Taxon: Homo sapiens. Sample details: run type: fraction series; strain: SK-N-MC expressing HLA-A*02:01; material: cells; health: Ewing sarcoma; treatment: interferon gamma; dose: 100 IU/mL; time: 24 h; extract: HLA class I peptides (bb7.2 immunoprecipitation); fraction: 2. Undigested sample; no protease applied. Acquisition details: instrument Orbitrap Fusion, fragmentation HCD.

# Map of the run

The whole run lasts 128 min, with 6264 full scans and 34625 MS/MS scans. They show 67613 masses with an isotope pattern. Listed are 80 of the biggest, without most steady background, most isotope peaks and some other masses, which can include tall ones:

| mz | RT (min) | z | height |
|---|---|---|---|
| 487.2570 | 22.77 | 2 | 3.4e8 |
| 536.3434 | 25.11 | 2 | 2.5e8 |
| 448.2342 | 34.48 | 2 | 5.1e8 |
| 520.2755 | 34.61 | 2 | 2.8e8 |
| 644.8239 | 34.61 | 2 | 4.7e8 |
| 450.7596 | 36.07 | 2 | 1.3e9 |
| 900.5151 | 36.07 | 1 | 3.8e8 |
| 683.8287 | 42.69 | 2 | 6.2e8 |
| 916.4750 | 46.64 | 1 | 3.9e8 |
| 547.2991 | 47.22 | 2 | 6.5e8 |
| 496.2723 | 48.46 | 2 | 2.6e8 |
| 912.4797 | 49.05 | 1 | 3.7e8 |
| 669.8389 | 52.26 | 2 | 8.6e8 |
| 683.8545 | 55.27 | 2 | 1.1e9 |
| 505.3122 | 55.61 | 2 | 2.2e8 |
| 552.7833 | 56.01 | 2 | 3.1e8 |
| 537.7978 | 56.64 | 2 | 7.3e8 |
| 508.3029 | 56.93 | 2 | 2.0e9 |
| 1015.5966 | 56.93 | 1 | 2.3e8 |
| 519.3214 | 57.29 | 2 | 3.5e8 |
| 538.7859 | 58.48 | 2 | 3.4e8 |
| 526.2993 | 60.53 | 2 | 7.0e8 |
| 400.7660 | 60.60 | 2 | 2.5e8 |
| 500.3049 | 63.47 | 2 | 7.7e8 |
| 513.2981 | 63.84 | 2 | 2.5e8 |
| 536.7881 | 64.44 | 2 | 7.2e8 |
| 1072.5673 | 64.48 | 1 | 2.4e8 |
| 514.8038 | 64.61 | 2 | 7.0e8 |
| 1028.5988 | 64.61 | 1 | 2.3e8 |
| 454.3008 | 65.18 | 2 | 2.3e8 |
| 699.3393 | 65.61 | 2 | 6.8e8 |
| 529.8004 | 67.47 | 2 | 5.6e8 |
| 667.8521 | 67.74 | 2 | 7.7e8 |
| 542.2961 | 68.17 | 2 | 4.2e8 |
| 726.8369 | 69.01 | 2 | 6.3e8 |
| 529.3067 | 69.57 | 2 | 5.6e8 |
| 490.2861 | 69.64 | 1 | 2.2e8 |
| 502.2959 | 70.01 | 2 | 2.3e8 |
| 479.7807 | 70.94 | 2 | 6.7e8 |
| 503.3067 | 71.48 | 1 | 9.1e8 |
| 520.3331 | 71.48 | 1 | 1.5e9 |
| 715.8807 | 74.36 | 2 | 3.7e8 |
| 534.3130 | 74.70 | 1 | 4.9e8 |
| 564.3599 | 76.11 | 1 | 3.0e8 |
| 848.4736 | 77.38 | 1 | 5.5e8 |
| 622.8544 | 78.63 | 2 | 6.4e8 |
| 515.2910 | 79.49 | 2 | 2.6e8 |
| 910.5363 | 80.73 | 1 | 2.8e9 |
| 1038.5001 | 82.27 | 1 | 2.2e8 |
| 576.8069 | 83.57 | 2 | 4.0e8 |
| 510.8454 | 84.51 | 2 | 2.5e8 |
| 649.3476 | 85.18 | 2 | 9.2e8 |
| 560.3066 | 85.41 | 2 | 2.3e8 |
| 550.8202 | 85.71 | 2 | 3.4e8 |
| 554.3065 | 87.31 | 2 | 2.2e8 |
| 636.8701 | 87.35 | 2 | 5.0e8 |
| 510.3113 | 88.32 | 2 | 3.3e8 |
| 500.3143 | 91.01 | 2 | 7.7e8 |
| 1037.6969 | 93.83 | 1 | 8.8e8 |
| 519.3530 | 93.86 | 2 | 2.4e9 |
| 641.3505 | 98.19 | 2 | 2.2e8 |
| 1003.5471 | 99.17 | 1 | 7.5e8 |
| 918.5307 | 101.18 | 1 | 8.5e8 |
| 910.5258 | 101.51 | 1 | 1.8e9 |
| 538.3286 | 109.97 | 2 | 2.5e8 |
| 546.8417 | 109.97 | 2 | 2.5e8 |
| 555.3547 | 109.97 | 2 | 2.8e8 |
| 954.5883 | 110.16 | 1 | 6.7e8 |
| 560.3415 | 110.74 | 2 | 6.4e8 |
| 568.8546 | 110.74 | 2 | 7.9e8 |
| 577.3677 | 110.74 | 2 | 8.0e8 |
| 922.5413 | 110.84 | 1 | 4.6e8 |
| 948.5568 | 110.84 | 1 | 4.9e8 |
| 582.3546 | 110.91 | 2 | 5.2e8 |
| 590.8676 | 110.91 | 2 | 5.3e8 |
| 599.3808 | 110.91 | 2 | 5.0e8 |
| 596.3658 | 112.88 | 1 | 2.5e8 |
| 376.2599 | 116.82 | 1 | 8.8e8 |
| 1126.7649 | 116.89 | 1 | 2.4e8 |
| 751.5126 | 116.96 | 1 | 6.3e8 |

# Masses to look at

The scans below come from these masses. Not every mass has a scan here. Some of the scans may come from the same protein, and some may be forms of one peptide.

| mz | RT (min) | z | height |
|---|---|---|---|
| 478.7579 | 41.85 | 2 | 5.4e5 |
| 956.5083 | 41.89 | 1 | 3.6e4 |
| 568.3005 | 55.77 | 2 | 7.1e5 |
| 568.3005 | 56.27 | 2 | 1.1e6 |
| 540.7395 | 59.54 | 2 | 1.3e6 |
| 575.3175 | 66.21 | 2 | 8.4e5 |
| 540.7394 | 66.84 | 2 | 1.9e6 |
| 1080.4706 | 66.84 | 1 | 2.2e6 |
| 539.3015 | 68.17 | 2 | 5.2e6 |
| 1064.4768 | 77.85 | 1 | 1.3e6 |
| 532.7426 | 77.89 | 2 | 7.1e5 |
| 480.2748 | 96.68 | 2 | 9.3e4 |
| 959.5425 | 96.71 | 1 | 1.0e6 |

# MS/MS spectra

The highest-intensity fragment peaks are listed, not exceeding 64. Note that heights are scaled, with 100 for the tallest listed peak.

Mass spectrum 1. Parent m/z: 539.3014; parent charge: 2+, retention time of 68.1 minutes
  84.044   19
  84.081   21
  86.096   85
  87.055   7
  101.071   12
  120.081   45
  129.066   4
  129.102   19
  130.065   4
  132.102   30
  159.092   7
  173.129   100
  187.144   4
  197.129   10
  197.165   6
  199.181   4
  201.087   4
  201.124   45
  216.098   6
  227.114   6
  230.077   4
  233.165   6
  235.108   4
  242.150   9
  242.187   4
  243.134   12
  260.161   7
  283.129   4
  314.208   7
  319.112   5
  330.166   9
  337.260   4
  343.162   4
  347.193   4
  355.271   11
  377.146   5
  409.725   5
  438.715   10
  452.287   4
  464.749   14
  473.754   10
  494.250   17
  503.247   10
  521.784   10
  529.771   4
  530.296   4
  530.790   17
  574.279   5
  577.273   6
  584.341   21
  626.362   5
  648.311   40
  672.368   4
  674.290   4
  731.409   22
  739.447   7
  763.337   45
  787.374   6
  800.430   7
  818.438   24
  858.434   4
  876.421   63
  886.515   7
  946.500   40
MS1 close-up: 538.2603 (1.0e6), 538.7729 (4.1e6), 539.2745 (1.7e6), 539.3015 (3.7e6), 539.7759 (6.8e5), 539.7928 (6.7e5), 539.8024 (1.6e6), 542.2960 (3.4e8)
Assignments:
132.102 → y1 +I
260.161 → y2 +Q
347.193 → y3 +S
242.187 → b2 +KL
355.271 → b3 +I
584.341 → b5 +ND
731.409 → b6 +F
818.438 → b7 +S
409.725 → b7^2
946.500 → b8 +Q
473.754 → b8^2
242.150 → y2-H2O
243.134 → y2-NH3
330.166 → y3-NH3
337.260 → b3-H2O
452.287 → b4-NH3
800.430 → b7-H2O
464.749 → b8-H2O^2
530.296 → precursor-H2O^2
530.790 → precursor-NH3^2
343.162 → int IND
377.146 → int NDF
84.044 → immonium Q-NH3
84.081 → immonium K-NH3
86.096 → immonium L/I
87.055 → immonium N
101.071 → immonium Q
120.081 → immonium F
Candidates, best first:
* KLINDFSQI (prob. 99%)
Source protein: Coiled-coil domain-containing protein 152 (CCDC152, Q4G0S7)
Likely also present: SLLDSRWEA [z=2] - b2 201.124, b3 314.208, y5 648.311, b6 672.368, y6 763.337, y7 876.421

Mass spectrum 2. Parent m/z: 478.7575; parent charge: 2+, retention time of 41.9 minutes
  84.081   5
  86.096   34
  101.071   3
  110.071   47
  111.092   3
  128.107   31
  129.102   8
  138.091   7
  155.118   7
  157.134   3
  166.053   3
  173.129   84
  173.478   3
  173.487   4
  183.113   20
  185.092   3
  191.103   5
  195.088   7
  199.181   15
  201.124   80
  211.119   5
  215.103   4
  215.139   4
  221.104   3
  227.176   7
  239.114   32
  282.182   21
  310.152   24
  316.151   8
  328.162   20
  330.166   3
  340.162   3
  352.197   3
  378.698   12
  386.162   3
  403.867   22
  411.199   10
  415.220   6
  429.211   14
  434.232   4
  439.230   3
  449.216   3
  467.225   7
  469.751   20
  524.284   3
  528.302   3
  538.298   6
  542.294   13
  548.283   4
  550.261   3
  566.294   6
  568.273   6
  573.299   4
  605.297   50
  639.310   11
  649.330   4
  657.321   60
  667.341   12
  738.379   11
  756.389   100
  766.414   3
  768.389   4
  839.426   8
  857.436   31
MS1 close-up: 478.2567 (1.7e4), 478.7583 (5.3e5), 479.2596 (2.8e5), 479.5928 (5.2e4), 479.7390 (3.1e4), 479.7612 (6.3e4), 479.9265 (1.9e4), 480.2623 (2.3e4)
Assignments:
191.103 → y2 +TA
328.162 → y3 +H
429.211 → y4 +T
542.294 → y5 +I
657.321 → y6 +D
756.389 → y7 +V
378.698 → y7^2
857.436 → y8 +T
201.124 → b2 +VT
415.220 → b4 +VD
528.302 → b5 +I
766.414 → b7 +TH
434.232 → b8^2 +T
310.152 → y3-H2O
411.199 → y4-H2O
524.284 → y5-H2O
639.310 → y6-H2O
738.379 → y7-H2O
839.426 → y8-H2O
183.113 → b2-H2O
282.182 → b3-H2O
173.129 → a2
469.751 → precursor-H2O^2
211.119 → int TH-CO
215.103 → int VD
215.139 → int IT
221.104 → int TH-H2O
239.114 → int TH
316.151 → int TVD
330.166 → int DIT
340.162 → int THT
352.197 → int ITH
467.225 → int DITH
86.096 → immonium L/I
110.071 → immonium H
Candidates, best first:
* VTVDITHTA (prob. 99%)
Source protein: Protocadherin-16 (DCHS1, Q96JQ0)

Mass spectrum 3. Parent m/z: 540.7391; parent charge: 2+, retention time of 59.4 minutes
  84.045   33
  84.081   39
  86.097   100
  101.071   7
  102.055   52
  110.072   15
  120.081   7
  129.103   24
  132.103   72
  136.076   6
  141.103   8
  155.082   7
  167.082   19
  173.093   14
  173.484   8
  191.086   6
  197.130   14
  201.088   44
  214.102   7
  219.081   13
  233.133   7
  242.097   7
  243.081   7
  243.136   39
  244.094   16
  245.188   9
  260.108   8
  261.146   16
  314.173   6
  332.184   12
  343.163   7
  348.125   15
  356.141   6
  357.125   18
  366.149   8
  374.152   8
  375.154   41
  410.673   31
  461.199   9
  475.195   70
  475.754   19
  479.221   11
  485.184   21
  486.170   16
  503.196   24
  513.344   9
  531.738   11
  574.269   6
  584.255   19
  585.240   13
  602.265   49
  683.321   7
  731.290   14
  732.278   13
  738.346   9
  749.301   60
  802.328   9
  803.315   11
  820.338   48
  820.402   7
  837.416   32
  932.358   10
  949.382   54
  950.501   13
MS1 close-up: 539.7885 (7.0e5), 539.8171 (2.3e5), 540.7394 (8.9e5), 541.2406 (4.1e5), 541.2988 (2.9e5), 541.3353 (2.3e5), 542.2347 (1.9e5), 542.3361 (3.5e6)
Assignments:
132.103 → y1 +L
261.146 → y2 +E
332.184 → y3 +A
479.221 → y4 +M[Oxidation]
260.108 → b2 +QM
374.152 → b3 +N
503.196 → b4 +E
602.265 → b5 +V
749.301 → b6 +M[Oxidation]
820.338 → b7 +A
949.382 → b8 +E
243.136 → y2-H2O
314.173 → y3-H2O
242.097 → b2-H2O
243.081 → b2-NH3
356.141 → b3-H2O
357.125 → b3-NH3
485.184 → b4-H2O
486.170 → b4-NH3
584.255 → b5-H2O
585.240 → b5-NH3
731.290 → b6-H2O
732.278 → b6-NH3
802.328 → b7-H2O
803.315 → b7-NH3
932.358 → b8-NH3
101.071 → a1
574.269 → a5
531.738 → precursor-H2O^2
173.093 → int AE-CO
191.086 → int M[Oxidation]A-CO
201.088 → int AE
219.081 → int M[Oxidation]A
244.094 → int NE
343.163 → int NEV
348.125 → int M[Oxidation]AE
84.045 → immonium E-H2O
86.097 → immonium L/I
102.055 → immonium E
Candidates, best first:
* QMNEVM[Oxidation]AEL (prob. 99%)
Source protein: Glutaredoxin-3 (GLRX3, O76003)

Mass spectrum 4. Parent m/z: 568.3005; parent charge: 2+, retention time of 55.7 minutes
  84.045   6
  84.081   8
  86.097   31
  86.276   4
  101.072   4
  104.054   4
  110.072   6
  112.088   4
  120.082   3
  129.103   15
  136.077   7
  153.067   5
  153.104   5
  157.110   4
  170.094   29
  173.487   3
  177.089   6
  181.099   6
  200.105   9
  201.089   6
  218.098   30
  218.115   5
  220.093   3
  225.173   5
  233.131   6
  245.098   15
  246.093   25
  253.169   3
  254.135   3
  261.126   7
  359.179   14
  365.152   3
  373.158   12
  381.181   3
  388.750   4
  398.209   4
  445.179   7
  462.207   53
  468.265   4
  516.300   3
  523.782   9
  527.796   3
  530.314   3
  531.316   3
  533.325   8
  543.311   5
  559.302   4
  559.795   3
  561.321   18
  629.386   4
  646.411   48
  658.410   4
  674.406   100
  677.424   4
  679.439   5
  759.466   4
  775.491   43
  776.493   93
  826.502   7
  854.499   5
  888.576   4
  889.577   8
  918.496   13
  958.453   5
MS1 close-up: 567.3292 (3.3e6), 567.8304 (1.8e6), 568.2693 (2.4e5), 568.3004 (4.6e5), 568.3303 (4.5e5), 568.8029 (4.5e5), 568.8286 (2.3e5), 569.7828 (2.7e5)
Assignments:
218.115 → y2 +QA
365.152 → y3 +M[Oxidation]
462.207 → y4 +P
561.321 → b5
674.406 → b6 +I
918.496 → b8 +PM[Oxidation]
523.782 → b9^2 +Q
200.105 → y2-H2O
201.089 → y2-NH3
398.209 → y4-CH4SO
445.179 → y4-NH3
253.169 → b2-NH3
543.311 → b5-H2O
854.499 → b8-CH4SO
533.325 → a5
646.411 → a6
559.302 → precursor-H2O^2
559.795 → precursor-NH3^2
373.158 → int PM[Oxidation]Q
84.045 → immonium Q-NH3
86.097 → immonium L/I
101.072 → immonium Q
104.054 → immonium M
112.088 → immonium R-NH3
120.082 → immonium F
Candidates, best first:
* RIFGSIPM[Oxidation]QA (prob. 99%)
Source protein: Zinc finger CCHC domain-containing protein 8 (ZCCHC8, Q6NZY4)

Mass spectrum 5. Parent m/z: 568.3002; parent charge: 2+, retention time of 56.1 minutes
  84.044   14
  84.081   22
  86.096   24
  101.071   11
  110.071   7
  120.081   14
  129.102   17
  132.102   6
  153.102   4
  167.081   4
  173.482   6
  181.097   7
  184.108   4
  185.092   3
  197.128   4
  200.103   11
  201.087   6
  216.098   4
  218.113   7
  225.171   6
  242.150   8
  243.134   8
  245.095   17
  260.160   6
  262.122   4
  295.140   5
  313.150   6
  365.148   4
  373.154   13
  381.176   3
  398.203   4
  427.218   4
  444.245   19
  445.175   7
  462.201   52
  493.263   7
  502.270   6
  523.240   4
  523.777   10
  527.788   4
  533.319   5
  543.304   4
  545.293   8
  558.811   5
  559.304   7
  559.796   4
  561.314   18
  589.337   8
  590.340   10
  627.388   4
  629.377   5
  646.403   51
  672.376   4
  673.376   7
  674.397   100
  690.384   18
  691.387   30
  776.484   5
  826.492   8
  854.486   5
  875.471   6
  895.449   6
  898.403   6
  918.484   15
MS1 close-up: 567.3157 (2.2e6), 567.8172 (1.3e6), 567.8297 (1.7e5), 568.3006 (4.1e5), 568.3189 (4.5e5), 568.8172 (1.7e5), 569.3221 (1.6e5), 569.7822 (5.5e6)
The same precursor as scan 4 and at about the same time. The peaks in common include that scan's b5, b6, b8, b9^2, y2, y3 and y4.
Assignments:
218.113 → y2 +QA
365.148 → y3 +M[Oxidation]
462.201 → y4 +P
561.314 → b5
674.397 → b6 +I
918.484 → b8 +PM[Oxidation]
523.777 → b9^2 +Q
200.103 → y2-H2O
201.087 → y2-NH3
398.203 → y4-CH4SO
445.175 → y4-NH3
543.304 → b5-H2O
854.486 → b8-CH4SO
533.319 → a5
646.403 → a6
373.154 → int PM[Oxidation]Q
84.044 → immonium Q-NH3
86.096 → immonium L/I
101.071 → immonium Q
120.081 → immonium F
Candidates, best first:
* RIFGSIPM[Oxidation]QA (prob. 99%)
Source protein: Zinc finger CCHC domain-containing protein 8 (ZCCHC8, Q6NZY4)
Likely also present: KM[Oxidation]LSITPSQL [z=2] - y1 132.102, y2 260.160, y4 444.245, y5 545.293, b5 589.337, b6 690.384

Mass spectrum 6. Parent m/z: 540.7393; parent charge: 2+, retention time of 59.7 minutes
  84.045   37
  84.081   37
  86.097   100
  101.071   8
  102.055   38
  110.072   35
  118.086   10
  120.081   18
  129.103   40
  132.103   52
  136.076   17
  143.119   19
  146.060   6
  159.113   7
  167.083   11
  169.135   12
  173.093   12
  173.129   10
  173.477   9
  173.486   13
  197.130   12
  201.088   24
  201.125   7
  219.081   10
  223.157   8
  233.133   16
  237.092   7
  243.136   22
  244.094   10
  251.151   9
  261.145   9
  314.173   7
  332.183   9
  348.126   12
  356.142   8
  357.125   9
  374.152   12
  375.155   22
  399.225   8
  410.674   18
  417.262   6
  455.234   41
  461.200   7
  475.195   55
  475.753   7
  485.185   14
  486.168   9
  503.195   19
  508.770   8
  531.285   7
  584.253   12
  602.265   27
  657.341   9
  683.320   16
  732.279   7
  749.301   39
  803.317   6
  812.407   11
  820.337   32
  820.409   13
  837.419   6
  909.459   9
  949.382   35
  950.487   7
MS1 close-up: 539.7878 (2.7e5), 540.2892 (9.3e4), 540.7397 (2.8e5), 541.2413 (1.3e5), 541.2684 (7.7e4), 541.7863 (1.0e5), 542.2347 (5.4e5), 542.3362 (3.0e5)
The same precursor as scan 3 and at about the same time. Shared peaks include scan 3's b4, b5, b6, b7, b8, y1, y2 and y3.
Assignments:
132.103 → y1 +L
261.145 → y2 +E
332.183 → y3 +A
374.152 → b3 +QMN
503.195 → b4 +E
602.265 → b5 +V
749.301 → b6 +M[Oxidation]
820.337 → b7 +A
949.382 → b8 +E
243.136 → y2-H2O
314.173 → y3-H2O
356.142 → b3-H2O
357.125 → b3-NH3
485.185 → b4-H2O
486.168 → b4-NH3
584.253 → b5-H2O
732.279 → b6-NH3
803.317 → b7-NH3
101.071 → a1
348.126 → int M[Oxidation]AE
84.045 → immonium E-H2O
86.097 → immonium L/I
102.055 → immonium E
Candidates, best first:
* QMNEVM[Oxidation]AEL (prob. 99%)
Source protein: Glutaredoxin-3 (GLRX3, O76003)

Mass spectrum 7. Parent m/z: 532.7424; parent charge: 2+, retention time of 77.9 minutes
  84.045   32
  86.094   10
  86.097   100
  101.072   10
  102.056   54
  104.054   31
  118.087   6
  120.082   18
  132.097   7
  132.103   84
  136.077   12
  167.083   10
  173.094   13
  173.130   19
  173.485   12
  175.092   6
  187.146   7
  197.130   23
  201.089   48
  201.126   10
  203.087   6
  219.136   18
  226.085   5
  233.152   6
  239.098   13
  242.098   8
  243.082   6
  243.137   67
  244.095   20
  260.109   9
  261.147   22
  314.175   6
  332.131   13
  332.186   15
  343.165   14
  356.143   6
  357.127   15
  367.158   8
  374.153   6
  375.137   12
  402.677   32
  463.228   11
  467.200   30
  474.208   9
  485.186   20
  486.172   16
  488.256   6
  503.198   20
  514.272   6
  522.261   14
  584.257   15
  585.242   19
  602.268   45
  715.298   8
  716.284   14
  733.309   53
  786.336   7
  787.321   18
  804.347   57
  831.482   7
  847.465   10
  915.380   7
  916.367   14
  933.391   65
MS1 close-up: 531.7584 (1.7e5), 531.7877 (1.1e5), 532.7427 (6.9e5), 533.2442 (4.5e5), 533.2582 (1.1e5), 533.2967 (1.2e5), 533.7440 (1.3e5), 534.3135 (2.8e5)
Against scan 3, this peptide measures about 15.99 Da lighter. The peaks in common include that scan's b2, b3, b4, b5, y1, y2 and y3. Shifted by that mass: scan 3's b6 to 733.309, b7 to 804.347, b8 to 933.391, y4 to 463.228.
Assignments:
132.103 → y1 +L
261.147 → y2 +E
332.186 → y3 +A
463.228 → y4 +M
260.109 → b2 +QM
374.153 → b3 +N
503.198 → b4 +E
602.268 → b5 +V
733.309 → b6 +M
804.347 → b7 +A
933.391 → b8 +E
243.137 → y2-H2O
314.175 → y3-H2O
242.098 → b2-H2O
243.082 → b2-NH3
356.143 → b3-H2O
357.127 → b3-NH3
485.186 → b4-H2O
486.172 → b4-NH3
584.257 → b5-H2O
585.242 → b5-NH3
715.298 → b6-H2O
716.284 → b6-NH3
786.336 → b7-H2O
787.321 → b7-NH3
915.380 → b8-H2O
916.367 → b8-NH3
101.072 → a1
173.094 → int AE-CO
175.092 → int MA-CO
201.089 → int AE
203.087 → int MA
226.085 → int NE-H2O
244.095 → int NE
332.131 → int MAE
343.165 → int NEV
375.137 → int MNE
474.208 → int MNEV
84.045 → immonium E-H2O
86.097 → immonium L/I
102.056 → immonium E
104.054 → immonium M
Candidates, best first:
* QMNEVMAEL (prob. 99%)
Source protein: Glutaredoxin-3 (GLRX3, O76003)

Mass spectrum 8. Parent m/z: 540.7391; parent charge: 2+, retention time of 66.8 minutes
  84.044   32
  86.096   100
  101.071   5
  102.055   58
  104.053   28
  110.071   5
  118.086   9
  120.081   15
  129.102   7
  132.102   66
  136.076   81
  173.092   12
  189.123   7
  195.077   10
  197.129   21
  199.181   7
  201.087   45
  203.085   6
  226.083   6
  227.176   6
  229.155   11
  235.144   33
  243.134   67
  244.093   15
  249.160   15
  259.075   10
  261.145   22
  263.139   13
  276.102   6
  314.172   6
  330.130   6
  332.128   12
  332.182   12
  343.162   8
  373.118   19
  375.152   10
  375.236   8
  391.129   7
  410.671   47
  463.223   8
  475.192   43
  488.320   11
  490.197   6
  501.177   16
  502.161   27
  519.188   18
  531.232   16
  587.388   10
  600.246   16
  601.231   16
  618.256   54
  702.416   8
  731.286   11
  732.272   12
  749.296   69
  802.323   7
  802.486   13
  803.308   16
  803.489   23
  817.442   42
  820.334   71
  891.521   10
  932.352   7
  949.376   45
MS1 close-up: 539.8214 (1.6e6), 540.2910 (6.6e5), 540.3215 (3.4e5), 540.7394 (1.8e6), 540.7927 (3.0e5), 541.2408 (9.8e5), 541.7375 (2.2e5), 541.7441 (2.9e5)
Same precursor as scan 3, but 7 min later. A modification may sit on another residue here, which would move the fragments between the two sites. Shared peaks include scan 3's b6, b7, b8, y1, y2 and y3.
Assignments:
132.102 → y1 +L
261.145 → y2 +E
332.182 → y3 +A
463.223 → y4 +M
276.102 → b2 +QM[Oxidation]
519.188 → b4 +NE
618.256 → b5 +V
749.296 → b6 +M
820.334 → b7 +A
949.376 → b8 +E
243.134 → y2-H2O
314.172 → y3-H2O
259.075 → b2-NH3
373.118 → b3-NH3
501.177 → b4-H2O
502.161 → b4-NH3
600.246 → b5-H2O
601.231 → b5-NH3
731.286 → b6-H2O
732.272 → b6-NH3
802.323 → b7-H2O
803.308 → b7-NH3
932.352 → b8-NH3
101.071 → a1
173.092 → int AE-CO
201.087 → int AE
203.085 → int MA
226.083 → int NE-H2O
244.093 → int NE
332.128 → int MAE
343.162 → int NEV
391.129 → int M[Oxidation]NE
490.197 → int M[Oxidation]NEV
84.044 → immonium E-H2O
86.096 → immonium L/I
102.055 → immonium E
104.053 → immonium M
Candidates, best first:
* QM[Oxidation]NEVMAEL (prob. 99%)
Source protein: Glutaredoxin-3 (GLRX3, O76003)
Likely also present: YVDDVISRI [z=2] - b2 263.139, y3 375.236, y4 488.320, y5 587.388, y6 702.416, y7 817.442

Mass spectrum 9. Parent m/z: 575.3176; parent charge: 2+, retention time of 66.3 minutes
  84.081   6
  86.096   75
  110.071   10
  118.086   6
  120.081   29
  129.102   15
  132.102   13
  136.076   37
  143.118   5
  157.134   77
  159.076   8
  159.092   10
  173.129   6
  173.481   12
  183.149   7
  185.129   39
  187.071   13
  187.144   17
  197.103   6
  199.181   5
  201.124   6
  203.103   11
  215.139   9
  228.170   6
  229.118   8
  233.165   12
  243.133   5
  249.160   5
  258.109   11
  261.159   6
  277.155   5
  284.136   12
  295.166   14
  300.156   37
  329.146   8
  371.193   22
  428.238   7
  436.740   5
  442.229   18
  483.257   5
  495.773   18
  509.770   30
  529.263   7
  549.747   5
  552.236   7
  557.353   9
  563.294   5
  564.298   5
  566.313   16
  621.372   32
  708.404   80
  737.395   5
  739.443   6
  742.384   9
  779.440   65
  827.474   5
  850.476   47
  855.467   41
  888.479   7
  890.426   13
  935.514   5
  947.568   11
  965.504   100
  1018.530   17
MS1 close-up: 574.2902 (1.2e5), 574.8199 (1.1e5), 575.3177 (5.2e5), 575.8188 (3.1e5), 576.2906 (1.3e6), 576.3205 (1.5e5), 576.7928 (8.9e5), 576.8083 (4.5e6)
Assignments:
132.102 → y1 +L
295.166 → y2 +Y
621.372 → y5 +GRL
708.404 → y6 +S
779.440 → y7 +A
850.476 → y8 +A
965.504 → y9 +D
483.257 → y9^2
185.129 → b2 +AL
300.156 → b3 +D
371.193 → b4 +A
442.229 → b5 +A
529.263 → b6 +S
742.384 → b8 +GR
855.467 → b9 +L
428.238 → b9^2
1018.530 → b10 +Y
509.770 → b10^2
277.155 → y2-H2O
157.134 → a2
827.474 → a9
566.313 → precursor-H2O^2
159.076 → int AS
187.071 → int DA
201.124 → int LD-CO
229.118 → int LD
258.109 → int DAA
86.096 → immonium L/I
136.076 → immonium Y
Candidates, best first:
* ALDAASGRLYL (prob. 99%)
Source protein: Protocadherin-16 (DCHS1, Q96JQ0)

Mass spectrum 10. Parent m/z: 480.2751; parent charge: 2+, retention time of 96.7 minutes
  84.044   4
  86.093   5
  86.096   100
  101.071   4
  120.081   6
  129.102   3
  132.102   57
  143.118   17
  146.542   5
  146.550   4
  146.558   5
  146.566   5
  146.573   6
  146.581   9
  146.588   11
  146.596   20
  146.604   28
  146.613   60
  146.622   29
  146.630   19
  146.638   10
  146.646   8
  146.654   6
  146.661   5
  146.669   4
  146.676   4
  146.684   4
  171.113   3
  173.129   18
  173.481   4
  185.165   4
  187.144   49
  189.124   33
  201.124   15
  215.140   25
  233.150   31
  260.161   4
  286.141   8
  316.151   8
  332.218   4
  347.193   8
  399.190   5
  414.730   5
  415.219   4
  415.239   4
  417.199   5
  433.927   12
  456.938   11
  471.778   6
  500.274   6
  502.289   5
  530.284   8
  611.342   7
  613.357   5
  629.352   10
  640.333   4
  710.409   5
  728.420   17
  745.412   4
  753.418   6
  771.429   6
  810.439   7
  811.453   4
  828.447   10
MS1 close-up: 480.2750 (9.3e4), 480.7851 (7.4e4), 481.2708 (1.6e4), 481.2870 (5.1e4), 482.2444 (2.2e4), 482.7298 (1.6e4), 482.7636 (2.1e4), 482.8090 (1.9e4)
Assignments:
132.102 → y1 +L
189.124 → y2 +G
260.161 → y3 +A
347.193 → y4 +S
745.412 → y8
215.140 → b2 +TL
500.274 → b5 +IGD
613.357 → b6 +I
771.429 → b8 +SA
828.447 → b9 +G
171.113 → y2-H2O
753.418 → b8-H2O
810.439 → b9-H2O
187.144 → a2
286.141 → int IGD
316.151 → int DIS
86.096 → immonium L/I
Candidates, best first:
* TLIGDISAGL (prob. 95%)
Source protein: Protocadherin-16 (DCHS1, Q96JQ0)

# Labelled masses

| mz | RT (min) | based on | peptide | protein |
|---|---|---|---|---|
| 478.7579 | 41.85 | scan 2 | VTVDITHTA | DCHS1 |
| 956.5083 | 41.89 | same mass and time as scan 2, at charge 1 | VTVDITHTA | DCHS1 |
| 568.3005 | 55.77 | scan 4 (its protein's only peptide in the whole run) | RIFGSIPM[Oxidation]QA | ZCCHC8 (rests on one peptide) |
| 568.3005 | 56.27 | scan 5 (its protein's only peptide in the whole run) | RIFGSIPM[Oxidation]QA | ZCCHC8 (rests on one peptide) |
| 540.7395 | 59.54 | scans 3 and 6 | QMNEVM[Oxidation]AEL | GLRX3 |
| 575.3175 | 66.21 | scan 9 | ALDAASGRLYL | DCHS1 |
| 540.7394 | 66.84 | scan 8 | QM[Oxidation]NEVMAEL | GLRX3 |
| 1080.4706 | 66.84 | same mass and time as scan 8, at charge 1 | QM[Oxidation]NEVMAEL | GLRX3 |
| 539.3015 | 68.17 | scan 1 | KLINDFSQI | CCDC152 |
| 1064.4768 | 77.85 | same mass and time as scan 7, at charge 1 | QMNEVMAEL | GLRX3 |
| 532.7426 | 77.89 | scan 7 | QMNEVMAEL | GLRX3 |
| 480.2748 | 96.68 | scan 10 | TLIGDISAGL | DCHS1 |
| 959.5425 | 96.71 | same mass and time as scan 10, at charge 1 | TLIGDISAGL | DCHS1 |

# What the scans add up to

- Scans 2, 9 and 10: 3 peptides of Protocadherin-16 (DCHS1, Q96JQ0). These scans cover residues 59-68, 1380-1390 and 2918-2926 of its 3298 residues.